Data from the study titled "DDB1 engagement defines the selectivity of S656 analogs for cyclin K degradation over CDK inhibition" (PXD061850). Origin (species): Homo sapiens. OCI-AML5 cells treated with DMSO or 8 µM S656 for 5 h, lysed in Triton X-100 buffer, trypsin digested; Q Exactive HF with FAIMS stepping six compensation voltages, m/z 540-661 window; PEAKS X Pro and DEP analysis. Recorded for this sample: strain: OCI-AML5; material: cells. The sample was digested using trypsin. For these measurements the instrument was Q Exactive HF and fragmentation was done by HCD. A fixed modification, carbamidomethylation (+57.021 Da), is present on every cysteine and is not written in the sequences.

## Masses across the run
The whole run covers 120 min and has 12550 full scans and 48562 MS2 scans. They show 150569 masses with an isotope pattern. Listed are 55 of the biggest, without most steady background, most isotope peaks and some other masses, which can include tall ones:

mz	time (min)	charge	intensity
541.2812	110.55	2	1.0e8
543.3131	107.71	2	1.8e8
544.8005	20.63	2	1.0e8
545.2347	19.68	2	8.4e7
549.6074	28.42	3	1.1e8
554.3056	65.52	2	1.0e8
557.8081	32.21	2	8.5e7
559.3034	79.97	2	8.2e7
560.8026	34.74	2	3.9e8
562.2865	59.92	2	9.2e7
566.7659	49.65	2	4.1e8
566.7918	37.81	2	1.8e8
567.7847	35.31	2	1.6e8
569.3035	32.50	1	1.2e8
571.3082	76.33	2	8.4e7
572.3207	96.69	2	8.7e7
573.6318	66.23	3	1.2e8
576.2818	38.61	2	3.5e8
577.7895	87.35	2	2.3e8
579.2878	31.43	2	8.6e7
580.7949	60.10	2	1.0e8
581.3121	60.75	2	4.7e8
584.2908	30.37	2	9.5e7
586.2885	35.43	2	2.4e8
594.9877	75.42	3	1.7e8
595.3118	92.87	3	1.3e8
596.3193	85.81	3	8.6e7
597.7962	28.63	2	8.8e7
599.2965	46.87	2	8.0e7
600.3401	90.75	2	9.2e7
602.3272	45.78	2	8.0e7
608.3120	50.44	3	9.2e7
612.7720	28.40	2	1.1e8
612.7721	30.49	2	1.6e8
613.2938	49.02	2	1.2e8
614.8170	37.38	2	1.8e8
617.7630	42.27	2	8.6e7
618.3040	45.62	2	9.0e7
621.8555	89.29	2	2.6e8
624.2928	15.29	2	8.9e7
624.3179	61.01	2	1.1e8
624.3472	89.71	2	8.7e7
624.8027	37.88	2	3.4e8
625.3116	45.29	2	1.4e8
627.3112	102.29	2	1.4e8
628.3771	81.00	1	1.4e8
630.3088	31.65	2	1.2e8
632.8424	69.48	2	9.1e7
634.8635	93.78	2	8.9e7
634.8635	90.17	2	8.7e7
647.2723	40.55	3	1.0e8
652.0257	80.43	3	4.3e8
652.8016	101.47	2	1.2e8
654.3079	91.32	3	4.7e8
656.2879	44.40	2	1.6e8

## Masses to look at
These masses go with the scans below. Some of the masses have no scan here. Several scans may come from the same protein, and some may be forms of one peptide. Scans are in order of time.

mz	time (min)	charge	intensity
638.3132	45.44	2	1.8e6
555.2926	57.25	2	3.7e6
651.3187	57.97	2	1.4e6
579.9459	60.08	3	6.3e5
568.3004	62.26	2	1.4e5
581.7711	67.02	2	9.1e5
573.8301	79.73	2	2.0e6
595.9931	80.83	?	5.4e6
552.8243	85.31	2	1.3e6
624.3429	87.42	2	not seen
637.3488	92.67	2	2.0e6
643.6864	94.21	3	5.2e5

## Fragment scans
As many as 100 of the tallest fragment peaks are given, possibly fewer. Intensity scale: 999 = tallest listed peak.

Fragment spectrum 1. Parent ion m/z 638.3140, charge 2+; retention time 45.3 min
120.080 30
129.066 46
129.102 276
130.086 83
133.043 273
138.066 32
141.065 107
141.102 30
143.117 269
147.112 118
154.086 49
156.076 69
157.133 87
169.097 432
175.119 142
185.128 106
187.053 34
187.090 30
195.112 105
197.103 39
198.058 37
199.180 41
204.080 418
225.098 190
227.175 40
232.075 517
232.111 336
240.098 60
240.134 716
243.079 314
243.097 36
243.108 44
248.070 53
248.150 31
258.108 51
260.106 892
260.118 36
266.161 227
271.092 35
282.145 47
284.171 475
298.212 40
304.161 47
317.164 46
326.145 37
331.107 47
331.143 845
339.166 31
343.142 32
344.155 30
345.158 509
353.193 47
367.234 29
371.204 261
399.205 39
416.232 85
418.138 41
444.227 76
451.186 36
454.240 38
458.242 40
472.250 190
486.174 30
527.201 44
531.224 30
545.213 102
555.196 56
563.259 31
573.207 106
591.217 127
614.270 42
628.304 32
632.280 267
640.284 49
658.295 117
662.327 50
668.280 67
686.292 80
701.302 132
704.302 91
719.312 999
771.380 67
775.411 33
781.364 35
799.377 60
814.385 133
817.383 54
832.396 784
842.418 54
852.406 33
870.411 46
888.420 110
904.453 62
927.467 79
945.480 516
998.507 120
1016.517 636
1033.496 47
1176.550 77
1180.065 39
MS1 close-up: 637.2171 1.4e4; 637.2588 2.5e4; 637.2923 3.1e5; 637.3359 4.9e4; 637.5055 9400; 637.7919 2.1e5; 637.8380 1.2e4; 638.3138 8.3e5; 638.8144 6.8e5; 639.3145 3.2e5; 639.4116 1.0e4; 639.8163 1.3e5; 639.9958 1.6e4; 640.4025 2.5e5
Peak identities:
- 147.112: y1 +K
- 284.171: y2 +H
- 371.204: y3 +S
- 472.250: y4 +T
- 632.280: y5 +C
- 719.312: y6 +S
- 832.396: y7 +L
- 945.480: y8 +L
- 1016.517: y9 +A
- 1176.550: y10 +C
- 260.106: b2 +VC
- 331.143: b3 +A
- 444.227: b4 +L
- 129.102: y1-18
- 130.086: y1-17
- 266.161: y2-18
- 353.193: y3-18
- 454.240: y4-18
- 614.270: y5-18
- 701.302: y6-18
- 814.385: y7-18
- 927.467: y8-18
- 998.507: y9-18
- 232.111: a2
- 416.232: a4
- 157.133: internal AL-28
- 185.128: internal AL
- 197.103: internal SH-28
- 199.180: internal LL-28
- 204.080: internal CA-28
- 225.098: internal SH
- 227.175: internal LL
- 232.075: internal CA
- 248.070: internal SC
- 298.212: internal ALL
- 326.145: internal TSH
- 345.158: internal CAL
- 458.242: internal CALL
- 486.174: internal CTSH
- 133.043: Imm-C(cam)
Peptide: VCALLSCTSHK - almost certain, 99%

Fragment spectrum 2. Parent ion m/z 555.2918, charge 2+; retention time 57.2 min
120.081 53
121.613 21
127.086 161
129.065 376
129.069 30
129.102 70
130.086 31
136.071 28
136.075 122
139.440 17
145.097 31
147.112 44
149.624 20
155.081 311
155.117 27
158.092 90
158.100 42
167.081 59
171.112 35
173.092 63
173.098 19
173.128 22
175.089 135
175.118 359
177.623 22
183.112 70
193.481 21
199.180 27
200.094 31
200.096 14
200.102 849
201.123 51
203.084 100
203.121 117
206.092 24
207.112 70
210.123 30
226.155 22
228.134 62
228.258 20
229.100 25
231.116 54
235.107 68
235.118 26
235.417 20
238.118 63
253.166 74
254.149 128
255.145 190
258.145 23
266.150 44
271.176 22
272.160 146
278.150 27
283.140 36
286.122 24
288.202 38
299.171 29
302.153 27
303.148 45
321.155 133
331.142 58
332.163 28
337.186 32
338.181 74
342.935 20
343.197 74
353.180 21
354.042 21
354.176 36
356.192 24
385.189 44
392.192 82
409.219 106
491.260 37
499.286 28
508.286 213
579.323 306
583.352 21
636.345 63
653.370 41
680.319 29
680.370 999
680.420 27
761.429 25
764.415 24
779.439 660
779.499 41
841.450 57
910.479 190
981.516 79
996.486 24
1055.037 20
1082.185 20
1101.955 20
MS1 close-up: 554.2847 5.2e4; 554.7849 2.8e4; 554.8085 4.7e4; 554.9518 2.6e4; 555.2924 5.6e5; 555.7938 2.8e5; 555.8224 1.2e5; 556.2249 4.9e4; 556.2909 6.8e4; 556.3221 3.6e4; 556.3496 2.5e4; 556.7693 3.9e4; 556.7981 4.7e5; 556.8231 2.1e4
Peak identities:
- 175.118: y1 +R
- 338.181: y2 +Y
- 409.219: y3 +A
- 508.286: y4 +V
- 579.323: y5 +A
- 680.370: y6 +T
- 779.439: y7 +V
- 910.479: y8 +M
- 981.516: y9 +A
- 491.260: y9^2
- 129.065: b2 +GA
- 200.102: b3 +A
- 331.142: b4 +M
- 158.092: y1-17
- 321.155: y2-17
- 392.192: y3-17
- 761.429: y7-18
- 303.148: a4
- 145.097: internal TA-28
- 155.081: internal TA-18
- 171.112: internal AV
- 173.092: internal TA
- 173.128: internal VT-28
- 175.089: internal AM-28
- 183.112: internal VT-18
- 201.123: internal VT
- 203.084: internal AM
- 203.121: internal MV-28
- 207.112: internal AY-28
- 231.116: internal MV
- 235.107: internal AY
- 254.149: internal VTA-18
- 272.160: internal VTA
- 302.153: internal AMV
- 332.163: internal MVT
- 343.197: internal TAVA
- 136.075: Imm-Y
Peptide: GAAMVTAVAYR - almost certain, 99%

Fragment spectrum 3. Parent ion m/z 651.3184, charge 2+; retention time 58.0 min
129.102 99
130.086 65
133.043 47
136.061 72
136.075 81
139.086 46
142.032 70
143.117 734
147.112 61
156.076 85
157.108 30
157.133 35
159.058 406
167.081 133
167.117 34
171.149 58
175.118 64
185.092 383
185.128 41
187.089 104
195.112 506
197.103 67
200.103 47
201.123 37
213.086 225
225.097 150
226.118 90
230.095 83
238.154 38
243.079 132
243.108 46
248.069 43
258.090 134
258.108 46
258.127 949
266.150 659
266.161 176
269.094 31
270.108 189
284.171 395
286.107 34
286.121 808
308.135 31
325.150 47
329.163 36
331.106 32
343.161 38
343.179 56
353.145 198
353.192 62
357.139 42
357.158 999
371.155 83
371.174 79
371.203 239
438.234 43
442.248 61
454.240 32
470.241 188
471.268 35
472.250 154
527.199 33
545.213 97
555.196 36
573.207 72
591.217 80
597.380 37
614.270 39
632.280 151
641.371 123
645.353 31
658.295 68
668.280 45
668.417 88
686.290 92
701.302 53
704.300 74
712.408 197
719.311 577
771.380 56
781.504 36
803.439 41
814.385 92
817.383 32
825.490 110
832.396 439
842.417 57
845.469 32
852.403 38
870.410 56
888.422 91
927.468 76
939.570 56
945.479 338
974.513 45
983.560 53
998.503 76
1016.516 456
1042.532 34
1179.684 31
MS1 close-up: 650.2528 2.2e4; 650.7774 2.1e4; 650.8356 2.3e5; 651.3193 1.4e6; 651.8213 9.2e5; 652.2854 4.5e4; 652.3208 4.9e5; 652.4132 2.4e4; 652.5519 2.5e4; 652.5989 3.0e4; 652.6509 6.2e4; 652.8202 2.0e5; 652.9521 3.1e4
Compared with scan 1, the neutral mass is about 26.01 Da heavier. Shared peaks include that scan's y2, y3, y4, y5, y6, y7, y8 and y9. Shifted by that mass: scan 1's b2 to 286.121, b3 to 357.158, b4 to 470.241.
Peak identities:
- 147.112: y1 +K
- 284.171: y2 +H
- 371.203: y3 +S
- 472.250: y4 +T
- 632.280: y5 +C
- 719.311: y6 +S
- 832.396: y7 +L
- 945.479: y8 +L
- 1016.516: y9 +A
- 286.121: b2 +[Delta:H(2)C(2)]-VC
- 357.158: b3 +A
- 470.241: b4 +L
- 129.102: y1-18
- 130.086: y1-17
- 266.161: y2-18
- 353.192: y3-18
- 454.240: y4-18
- 614.270: y5-18
- 701.302: y6-18
- 814.385: y7-18
- 927.468: y8-18
- 998.503: y9-18
- 258.127: a2
- 329.163: a3
- 442.248: a4
- 157.133: internal AL-28
- 185.128: internal AL
- 197.103: internal SH-28
- 201.123: internal LS
- 225.097: internal SH
- 248.069: internal SC
- 133.043: Imm-C(cam)
Peptide: [Delta:H(2)C(2)]-VCALLSCTSHK - highly likely, 90%

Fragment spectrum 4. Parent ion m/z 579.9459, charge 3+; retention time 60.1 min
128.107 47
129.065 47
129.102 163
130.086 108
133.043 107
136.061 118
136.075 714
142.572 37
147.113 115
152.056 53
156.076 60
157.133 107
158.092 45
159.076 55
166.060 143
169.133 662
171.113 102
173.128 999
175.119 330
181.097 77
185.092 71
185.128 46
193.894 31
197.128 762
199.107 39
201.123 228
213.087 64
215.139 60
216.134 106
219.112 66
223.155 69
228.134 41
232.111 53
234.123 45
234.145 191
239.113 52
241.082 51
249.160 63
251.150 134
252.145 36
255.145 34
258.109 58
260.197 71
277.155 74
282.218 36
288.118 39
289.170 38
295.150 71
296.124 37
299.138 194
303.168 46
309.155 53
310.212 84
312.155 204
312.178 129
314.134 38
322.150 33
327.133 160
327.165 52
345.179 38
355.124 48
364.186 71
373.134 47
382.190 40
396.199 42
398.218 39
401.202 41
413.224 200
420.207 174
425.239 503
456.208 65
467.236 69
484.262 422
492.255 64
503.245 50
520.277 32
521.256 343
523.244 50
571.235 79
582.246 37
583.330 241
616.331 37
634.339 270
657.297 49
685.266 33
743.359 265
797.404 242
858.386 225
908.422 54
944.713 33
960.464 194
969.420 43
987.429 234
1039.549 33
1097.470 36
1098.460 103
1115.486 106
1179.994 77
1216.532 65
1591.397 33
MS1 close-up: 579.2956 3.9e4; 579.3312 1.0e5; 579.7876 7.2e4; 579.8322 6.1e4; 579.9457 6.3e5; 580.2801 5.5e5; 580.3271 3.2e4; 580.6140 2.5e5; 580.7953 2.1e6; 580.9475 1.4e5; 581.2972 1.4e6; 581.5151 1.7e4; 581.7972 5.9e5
Peak identities:
- 175.119: y1 +R
- 312.178: y2 +H
- 413.224: y3 +T
- 484.262: y4 +A
- 583.330: y5 +V
- 743.359: y6 +C
- 858.386: y7 +D
- 987.429: y8 +E
- 1115.486: y9 +Q
- 1216.532: y10 +T
- 657.297: y11^2 +P
- 197.128: b2 +[Delta:H(2)C(2)]-LG
- 310.212: b3 +L
- 425.239: b4 +D
- 158.092: y1-17
- 295.150: y2-17
- 396.199: y3-17
- 467.236: y4-17
- 234.123: y4-17^2
- 969.420: y8-18
- 1097.470: y9-18
- 1098.460: y9-17
- 169.133: a2
- 282.218: a3
- 296.124: internal DPT-18
- 309.155: internal PTQ-18
- 314.134: internal DPT
- 327.165: internal PTQ
- 355.124: internal QED-18
- 373.134: internal QED
- 456.208: internal PTQE
- 571.235: internal PTQED
- 133.043: Imm-C(cam)
Peptide: [Delta:H(2)C(2)]-LGLDPTQEDCVATHR - highly likely, 90%

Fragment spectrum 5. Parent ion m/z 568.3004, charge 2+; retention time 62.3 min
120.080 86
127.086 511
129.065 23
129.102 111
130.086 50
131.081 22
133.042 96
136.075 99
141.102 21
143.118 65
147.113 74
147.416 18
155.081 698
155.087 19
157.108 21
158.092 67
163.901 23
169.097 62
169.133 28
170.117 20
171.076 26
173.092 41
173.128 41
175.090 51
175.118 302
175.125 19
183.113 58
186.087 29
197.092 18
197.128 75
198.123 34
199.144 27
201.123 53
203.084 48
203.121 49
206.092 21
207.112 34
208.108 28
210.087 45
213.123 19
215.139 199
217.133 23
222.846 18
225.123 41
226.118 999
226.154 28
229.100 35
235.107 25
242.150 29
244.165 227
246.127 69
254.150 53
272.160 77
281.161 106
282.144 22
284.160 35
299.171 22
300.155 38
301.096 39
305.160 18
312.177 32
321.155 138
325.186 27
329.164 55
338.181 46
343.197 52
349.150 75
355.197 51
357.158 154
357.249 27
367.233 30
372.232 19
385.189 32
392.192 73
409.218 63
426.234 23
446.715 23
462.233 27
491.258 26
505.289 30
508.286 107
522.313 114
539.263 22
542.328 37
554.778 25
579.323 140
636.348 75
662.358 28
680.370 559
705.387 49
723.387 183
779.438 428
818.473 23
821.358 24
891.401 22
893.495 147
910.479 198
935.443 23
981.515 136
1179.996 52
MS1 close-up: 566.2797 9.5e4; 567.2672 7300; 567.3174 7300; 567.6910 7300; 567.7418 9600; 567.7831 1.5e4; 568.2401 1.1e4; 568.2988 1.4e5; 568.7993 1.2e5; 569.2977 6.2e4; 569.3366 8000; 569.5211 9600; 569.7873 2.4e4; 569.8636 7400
Compared with scan 2, this peptide measures about 26.02 Da heavier. Shared peaks include scan 2's y3, y4, y5, y6, y7, y8, y9 and y9^2. Shifted by that mass: scan 2's b2 to 155.081, b3 to 226.118, b4 to 357.158.
Peak identities:
- 175.118: y1 +R
- 338.181: y2 +Y
- 409.218: y3 +A
- 508.286: y4 +V
- 579.323: y5 +A
- 680.370: y6 +T
- 779.438: y7 +V
- 910.479: y8 +M
- 981.515: y9 +A
- 491.258: y9^2
- 155.081: b2 +[Delta:H(2)C(2)]-GA
- 226.118: b3 +A
- 357.158: b4 +M
- 157.108: y1-18
- 158.092: y1-17
- 321.155: y2-17
- 392.192: y3-17
- 662.358: y6-18
- 208.108: b3-18
- 539.263: b6-18
- 127.086: a2
- 198.123: a3
- 329.164: a4
- 173.092: internal TA
- 173.128: internal VT-28
- 175.090: internal AM-28
- 183.113: internal VT-18
- 201.123: internal VT
- 203.084: internal AM
- 207.112: internal AY-28
- 235.107: internal AY
- 242.150: internal AVA
- 254.150: internal VTA-18
- 272.160: internal VTA
- 343.197: internal TAVA
- 136.075: Imm-Y
Peptide: [Delta:H(2)C(2)]-GAAMVTAVAYR - highly likely, 85%; alternatively something unlisted - less likely, 15%

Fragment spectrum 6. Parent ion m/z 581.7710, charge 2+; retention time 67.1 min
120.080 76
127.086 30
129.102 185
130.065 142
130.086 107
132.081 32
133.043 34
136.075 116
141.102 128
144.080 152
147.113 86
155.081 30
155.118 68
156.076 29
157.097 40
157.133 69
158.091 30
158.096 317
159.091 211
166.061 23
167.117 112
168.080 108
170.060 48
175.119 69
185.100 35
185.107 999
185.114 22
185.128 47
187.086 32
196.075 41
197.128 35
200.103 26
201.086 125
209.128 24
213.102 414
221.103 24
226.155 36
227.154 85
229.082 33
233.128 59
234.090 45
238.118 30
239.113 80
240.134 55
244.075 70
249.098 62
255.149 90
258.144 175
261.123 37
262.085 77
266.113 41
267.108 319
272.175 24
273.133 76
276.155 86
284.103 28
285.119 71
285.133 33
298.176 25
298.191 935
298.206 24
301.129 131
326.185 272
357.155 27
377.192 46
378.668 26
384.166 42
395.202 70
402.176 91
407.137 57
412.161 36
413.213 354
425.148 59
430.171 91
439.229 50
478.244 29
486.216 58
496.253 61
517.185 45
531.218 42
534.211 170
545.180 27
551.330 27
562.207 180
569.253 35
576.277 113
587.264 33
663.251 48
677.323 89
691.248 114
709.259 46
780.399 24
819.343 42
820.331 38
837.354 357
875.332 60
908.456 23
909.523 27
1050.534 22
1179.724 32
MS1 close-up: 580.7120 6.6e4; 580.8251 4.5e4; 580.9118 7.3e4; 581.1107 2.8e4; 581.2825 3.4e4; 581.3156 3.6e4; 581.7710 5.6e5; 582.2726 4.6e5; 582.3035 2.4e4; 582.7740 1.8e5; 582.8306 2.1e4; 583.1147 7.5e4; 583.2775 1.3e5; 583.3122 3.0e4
Peak identities:
- 147.113: y1 +K
- 276.155: y2 +E
- 413.213: y3 +H
- 576.277: y4 +Y
- 677.323: y5 +T
- 837.354: y6 +C
- 326.185: b2 +[Delta:H(2)C(2)]-LW
- 486.216: b3 +C
- 587.264: b4 +T
- 129.102: y1-18
- 130.086: y1-17
- 258.144: y2-18
- 395.202: y3-18
- 819.343: y6-18
- 820.331: y6-17
- 569.253: b4-18
- 298.191: a2
- 384.166: internal TYH-18
- 402.176: internal TYH
- 407.137: internal CTY-18
- 412.161: internal YHE-18
- 425.148: internal CTY
- 430.171: internal YHE
- 531.218: internal TYHE
- 562.207: internal CTYH
- 133.043: Imm-C(cam)
- 136.075: Imm-Y
- 159.091: Imm-W
Peptide: [Delta:H(2)C(2)]-LWCTYHEK - highly likely, 85%; alternatively something unlisted - less likely, 15%

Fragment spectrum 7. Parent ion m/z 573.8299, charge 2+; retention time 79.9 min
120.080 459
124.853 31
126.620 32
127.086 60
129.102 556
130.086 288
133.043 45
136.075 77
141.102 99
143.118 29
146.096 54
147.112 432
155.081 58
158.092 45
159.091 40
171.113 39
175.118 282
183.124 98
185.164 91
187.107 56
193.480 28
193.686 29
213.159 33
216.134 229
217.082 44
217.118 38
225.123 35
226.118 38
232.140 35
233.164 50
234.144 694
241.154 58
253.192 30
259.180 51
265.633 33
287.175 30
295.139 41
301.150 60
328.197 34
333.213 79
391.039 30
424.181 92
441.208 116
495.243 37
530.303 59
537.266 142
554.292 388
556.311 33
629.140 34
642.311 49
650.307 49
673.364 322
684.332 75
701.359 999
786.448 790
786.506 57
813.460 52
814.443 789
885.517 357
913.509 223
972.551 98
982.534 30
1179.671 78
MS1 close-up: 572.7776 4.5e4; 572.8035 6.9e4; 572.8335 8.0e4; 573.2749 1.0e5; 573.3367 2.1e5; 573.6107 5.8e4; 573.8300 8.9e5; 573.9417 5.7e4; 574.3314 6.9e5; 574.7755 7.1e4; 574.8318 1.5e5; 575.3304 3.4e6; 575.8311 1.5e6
Peak identities:
- 147.112: y1 +K
- 234.144: y2 +S
- 333.213: y3 +V
- 183.124: b1 +[Delta:H(2)C(2)]-R
- 441.208: b3 +EE
- 554.292: b4 +L
- 701.359: b5 +F
- 814.443: b6 +I
- 913.509: b7 +V
- 129.102: y1-18
- 130.086: y1-17
- 216.134: y2-18
- 217.118: y2-17
- 295.139: b2-17
- 424.181: b3-17
- 537.266: b4-17
- 684.332: b5-17
- 982.534: b8-18
- 673.364: a5
- 786.448: a6
- 885.517: a7
- 185.164: internal IV-28
- 187.107: internal VS
- 213.159: internal IV
- 120.080: Imm-F
Peptide: [Delta:H(2)C(2)]-REELFIVSK - highly likely, 85%; alternatively something unlisted - less likely, 15%

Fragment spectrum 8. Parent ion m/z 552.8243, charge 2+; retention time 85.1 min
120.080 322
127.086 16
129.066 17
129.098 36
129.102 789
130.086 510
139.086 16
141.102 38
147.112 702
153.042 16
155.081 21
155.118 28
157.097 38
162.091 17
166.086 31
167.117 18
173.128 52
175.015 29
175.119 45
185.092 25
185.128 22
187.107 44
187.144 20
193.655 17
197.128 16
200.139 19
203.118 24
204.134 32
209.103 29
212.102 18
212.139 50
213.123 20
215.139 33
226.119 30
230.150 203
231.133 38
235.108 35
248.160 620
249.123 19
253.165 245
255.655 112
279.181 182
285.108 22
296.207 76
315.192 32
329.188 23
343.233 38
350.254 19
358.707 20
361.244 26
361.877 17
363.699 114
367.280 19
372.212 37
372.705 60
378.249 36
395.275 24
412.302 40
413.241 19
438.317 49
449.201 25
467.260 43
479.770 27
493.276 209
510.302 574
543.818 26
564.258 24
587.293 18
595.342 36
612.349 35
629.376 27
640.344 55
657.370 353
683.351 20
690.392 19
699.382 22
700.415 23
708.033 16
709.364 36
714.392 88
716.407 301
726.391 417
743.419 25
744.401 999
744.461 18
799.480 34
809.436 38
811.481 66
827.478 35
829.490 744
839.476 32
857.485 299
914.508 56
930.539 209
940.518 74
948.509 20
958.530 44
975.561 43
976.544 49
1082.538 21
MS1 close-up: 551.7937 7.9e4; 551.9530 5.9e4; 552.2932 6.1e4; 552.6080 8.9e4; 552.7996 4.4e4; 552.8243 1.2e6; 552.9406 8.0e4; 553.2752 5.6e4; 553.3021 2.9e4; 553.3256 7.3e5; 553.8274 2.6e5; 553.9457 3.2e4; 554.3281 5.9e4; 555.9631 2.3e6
Peak identities:
- 147.112: y1 +K
- 248.160: y2 +T
- 361.244: y3 +I
- 595.342: y5 +FS
- 809.436: y7 +VD
- 296.207: b2 +[Delta:H(2)C(2)]-IR
- 395.275: b3 +V
- 510.302: b4 +D
- 255.655: b4^2
- 657.370: b5 +F
- 329.188: b5^2
- 744.401: b6 +S
- 372.705: b6^2
- 857.485: b7 +I
- 958.530: b8 +T
- 479.770: b8^2
- 129.102: y1-18
- 130.086: y1-17
- 230.150: y2-18
- 231.133: y2-17
- 343.233: y3-18
- 948.509: y8-17
- 279.181: b2-17
- 378.249: b3-17
- 493.276: b4-17
- 640.344: b5-17
- 726.391: b6-18
- 363.699: b6-18^2
- 839.476: b7-18
- 940.518: b8-18
- 367.280: a3
- 629.376: a5
- 716.407: a6
- 829.490: a7
- 930.539: a8
- 543.818: precursor-18^2
- 187.144: internal IT-28
- 197.128: internal IT-18
- 215.139: internal IT
- 235.108: internal FS
- 449.201: internal VDFS
- 120.080: Imm-F
Peptide: [Delta:H(2)C(2)]-IRVDFSITK - highly likely, 90%

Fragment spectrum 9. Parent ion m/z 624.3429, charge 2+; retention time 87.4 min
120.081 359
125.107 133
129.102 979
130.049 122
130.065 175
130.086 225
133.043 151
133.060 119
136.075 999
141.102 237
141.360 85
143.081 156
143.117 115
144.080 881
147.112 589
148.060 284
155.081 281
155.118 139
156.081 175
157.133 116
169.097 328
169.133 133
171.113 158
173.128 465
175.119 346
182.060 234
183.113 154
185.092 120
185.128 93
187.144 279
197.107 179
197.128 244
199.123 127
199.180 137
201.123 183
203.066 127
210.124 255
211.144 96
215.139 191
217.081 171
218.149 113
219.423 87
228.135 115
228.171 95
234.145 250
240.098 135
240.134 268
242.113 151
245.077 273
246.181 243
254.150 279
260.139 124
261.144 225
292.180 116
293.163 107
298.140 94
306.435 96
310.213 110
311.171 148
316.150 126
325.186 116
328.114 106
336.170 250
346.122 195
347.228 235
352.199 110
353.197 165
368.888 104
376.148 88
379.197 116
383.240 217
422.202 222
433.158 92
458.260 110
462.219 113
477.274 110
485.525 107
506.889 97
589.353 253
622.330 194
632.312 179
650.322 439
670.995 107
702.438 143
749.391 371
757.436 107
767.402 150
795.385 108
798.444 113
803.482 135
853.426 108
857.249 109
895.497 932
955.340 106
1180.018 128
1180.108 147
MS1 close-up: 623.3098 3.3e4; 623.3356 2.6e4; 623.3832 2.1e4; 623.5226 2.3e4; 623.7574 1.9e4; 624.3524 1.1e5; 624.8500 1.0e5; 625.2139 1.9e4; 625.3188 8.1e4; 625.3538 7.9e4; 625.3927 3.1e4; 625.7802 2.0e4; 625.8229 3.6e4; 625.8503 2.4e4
Peak identities:
- 147.112: y1 +K
- 234.145: y2 +S
- 347.228: y3 +I
- 589.353: y5 +LE
- 702.438: y6 +L
- 803.482: y7 +T
- 201.123: b2 +LS
- 316.150: b3 +D
- 129.102: y1-18
- 130.086: y1-17
- 458.260: y4-18
- 183.113: b2-18
- 298.140: b3-18
- 173.128: a2
Peptide: LSDETLLEISK - highly likely, 90%

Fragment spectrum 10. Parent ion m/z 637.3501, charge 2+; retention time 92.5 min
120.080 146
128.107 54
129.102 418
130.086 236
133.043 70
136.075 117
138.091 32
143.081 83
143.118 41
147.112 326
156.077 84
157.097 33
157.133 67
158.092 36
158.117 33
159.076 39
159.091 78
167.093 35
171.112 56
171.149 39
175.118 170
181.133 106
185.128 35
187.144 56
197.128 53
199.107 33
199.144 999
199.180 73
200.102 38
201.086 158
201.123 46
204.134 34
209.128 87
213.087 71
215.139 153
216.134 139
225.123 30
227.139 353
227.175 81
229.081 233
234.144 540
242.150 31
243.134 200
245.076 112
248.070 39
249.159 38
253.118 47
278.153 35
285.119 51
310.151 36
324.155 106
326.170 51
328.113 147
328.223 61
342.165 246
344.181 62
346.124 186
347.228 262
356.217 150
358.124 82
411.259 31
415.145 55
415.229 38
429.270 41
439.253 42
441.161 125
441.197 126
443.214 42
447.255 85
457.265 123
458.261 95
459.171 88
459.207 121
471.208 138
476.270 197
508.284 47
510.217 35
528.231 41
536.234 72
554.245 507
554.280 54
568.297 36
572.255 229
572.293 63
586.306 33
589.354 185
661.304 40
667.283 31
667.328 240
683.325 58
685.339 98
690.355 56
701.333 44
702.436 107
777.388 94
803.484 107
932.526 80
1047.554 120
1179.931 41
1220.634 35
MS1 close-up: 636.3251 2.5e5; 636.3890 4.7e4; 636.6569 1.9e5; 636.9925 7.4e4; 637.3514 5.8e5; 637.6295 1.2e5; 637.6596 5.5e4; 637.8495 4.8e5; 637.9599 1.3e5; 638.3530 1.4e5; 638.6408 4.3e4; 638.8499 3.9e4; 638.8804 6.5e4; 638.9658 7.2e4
Compared with scan 9, this peptide measures about 26.01 Da heavier. Shared peaks include that scan's y1, y2, y3, y5, y6 and y7. Moved by the same mass: that scan's b2 to 227.139, b3 to 342.165.
Peak identities:
- 147.112: y1 +K
- 234.144: y2 +S
- 347.228: y3 +I
- 476.270: y4 +E
- 589.354: y5 +L
- 702.436: y6 +L
- 803.484: y7 +T
- 932.526: y8 +E
- 1047.554: y9 +D
- 227.139: b2 +[Delta:H(2)C(2)]-LS
- 342.165: b3 +D
- 471.208: b4 +E
- 572.255: b5 +T
- 685.339: b6 +L
- 129.102: y1-18
- 130.086: y1-17
- 216.134: y2-18
- 458.261: y4-18
- 209.128: b2-18
- 324.155: b3-18
- 554.245: b5-18
- 667.328: b6-18
- 199.144: a2
- 443.214: a4
- 187.144: internal TL-28
- 197.128: internal TL-18
- 199.180: internal LL-28
- 201.123: internal IS
- 215.139: internal TL
- 225.123: internal LE-18
- 227.175: internal LL
- 243.134: internal LE
- 245.076: internal DE
- 326.170: internal ETL-18
- 328.113: internal DET-18
- 328.223: internal TLL
- 344.181: internal ETL
- 346.124: internal DET
- 356.217: internal LLE
- 457.265: internal ETLL
- 459.207: internal DETL
Peptide: [Delta:H(2)C(2)]-LSDETLLEISK - highly likely, 90%

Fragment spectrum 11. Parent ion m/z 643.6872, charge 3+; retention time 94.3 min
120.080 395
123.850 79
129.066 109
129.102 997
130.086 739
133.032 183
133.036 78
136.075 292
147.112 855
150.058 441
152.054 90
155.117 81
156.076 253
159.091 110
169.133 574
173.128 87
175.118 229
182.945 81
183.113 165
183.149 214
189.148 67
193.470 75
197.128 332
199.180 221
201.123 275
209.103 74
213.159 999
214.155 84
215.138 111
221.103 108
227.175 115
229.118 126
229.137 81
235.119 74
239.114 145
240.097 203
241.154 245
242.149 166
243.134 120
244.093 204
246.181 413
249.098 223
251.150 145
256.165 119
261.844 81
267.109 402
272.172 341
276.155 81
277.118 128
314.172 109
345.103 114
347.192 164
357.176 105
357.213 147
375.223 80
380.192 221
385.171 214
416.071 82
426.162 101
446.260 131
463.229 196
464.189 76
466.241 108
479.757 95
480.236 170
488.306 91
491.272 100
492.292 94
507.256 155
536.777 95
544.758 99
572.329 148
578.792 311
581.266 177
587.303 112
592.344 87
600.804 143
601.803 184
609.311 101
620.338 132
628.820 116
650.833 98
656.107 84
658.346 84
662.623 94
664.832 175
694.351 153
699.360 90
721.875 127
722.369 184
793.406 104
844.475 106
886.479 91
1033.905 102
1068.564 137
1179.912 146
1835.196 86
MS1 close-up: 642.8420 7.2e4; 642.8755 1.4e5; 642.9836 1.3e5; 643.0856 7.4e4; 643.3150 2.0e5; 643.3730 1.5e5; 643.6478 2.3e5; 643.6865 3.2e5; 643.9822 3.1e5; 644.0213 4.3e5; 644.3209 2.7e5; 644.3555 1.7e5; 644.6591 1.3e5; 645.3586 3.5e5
Peak identities:
- 147.112: y1 +K
- 246.181: y2 +V
- 375.223: y3 +E
- 488.306: y4 +L
- 844.475: y7 +DQL
- 491.272: y8^2 +H
- 1068.564: y9 +S
- 241.154: b2 +[Delta:H(2)C(2)]-TL
- 507.256: b4 +EH
- 620.338: b5 +L
- 600.804: b10^2
- 664.832: b11^2 +Q
- 129.102: y1-18
- 130.086: y1-17
- 357.213: y3-18
- 213.159: a2
- 592.344: a5
- 357.176: internal DQL
- 380.192: internal LEH
- 466.241: internal QLSH
- 492.292: internal HLQL
Peptide: [Delta:H(2)C(2)]-TLEHLQLSHDQLLEVK - highly likely, 85%; alternatively something unlisted - less likely, 15%

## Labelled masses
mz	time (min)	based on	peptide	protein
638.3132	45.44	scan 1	VCALLSCTSHK	AKR1B1
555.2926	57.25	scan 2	GAAMVTAVAYR	HK2 (or a close relative)
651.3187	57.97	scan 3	[Delta:H(2)C(2)]-VCALLSCTSHK	AKR1B1
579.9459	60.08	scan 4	[Delta:H(2)C(2)]-LGLDPTQEDCVATHR	HK2
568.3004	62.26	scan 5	[Delta:H(2)C(2)]-GAAMVTAVAYR	HK2 (or a close relative)
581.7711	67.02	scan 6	[Delta:H(2)C(2)]-LWCTYHEK	AKR1B1
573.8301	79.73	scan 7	[Delta:H(2)C(2)]-REELFIVSK	AKR1B1
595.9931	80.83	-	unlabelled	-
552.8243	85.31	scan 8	[Delta:H(2)C(2)]-IRVDFSITK	TRA2B
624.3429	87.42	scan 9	LSDETLLEISK	HK2
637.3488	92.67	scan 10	[Delta:H(2)C(2)]-LSDETLLEISK	HK2
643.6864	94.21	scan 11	[Delta:H(2)C(2)]-TLEHLQLSHDQLLEVK	HK2

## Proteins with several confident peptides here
- Scans 1, 3, 6 and 7: 3 peptides of Aldo-keto reductase family 1 member B1 (AKR1B1, P15121). These scans cover residues 70-86 and 298-308 of its 316 residues.
- Scans 2, 4, 5, 9, 10 and 11: 4 peptides of Hexokinase-2 (HK2, P52789). These scans cover residues 31-41, 359-373, 452-462 and 473-488 of its 917 residues. 1 of the peptides could also come from a close relative.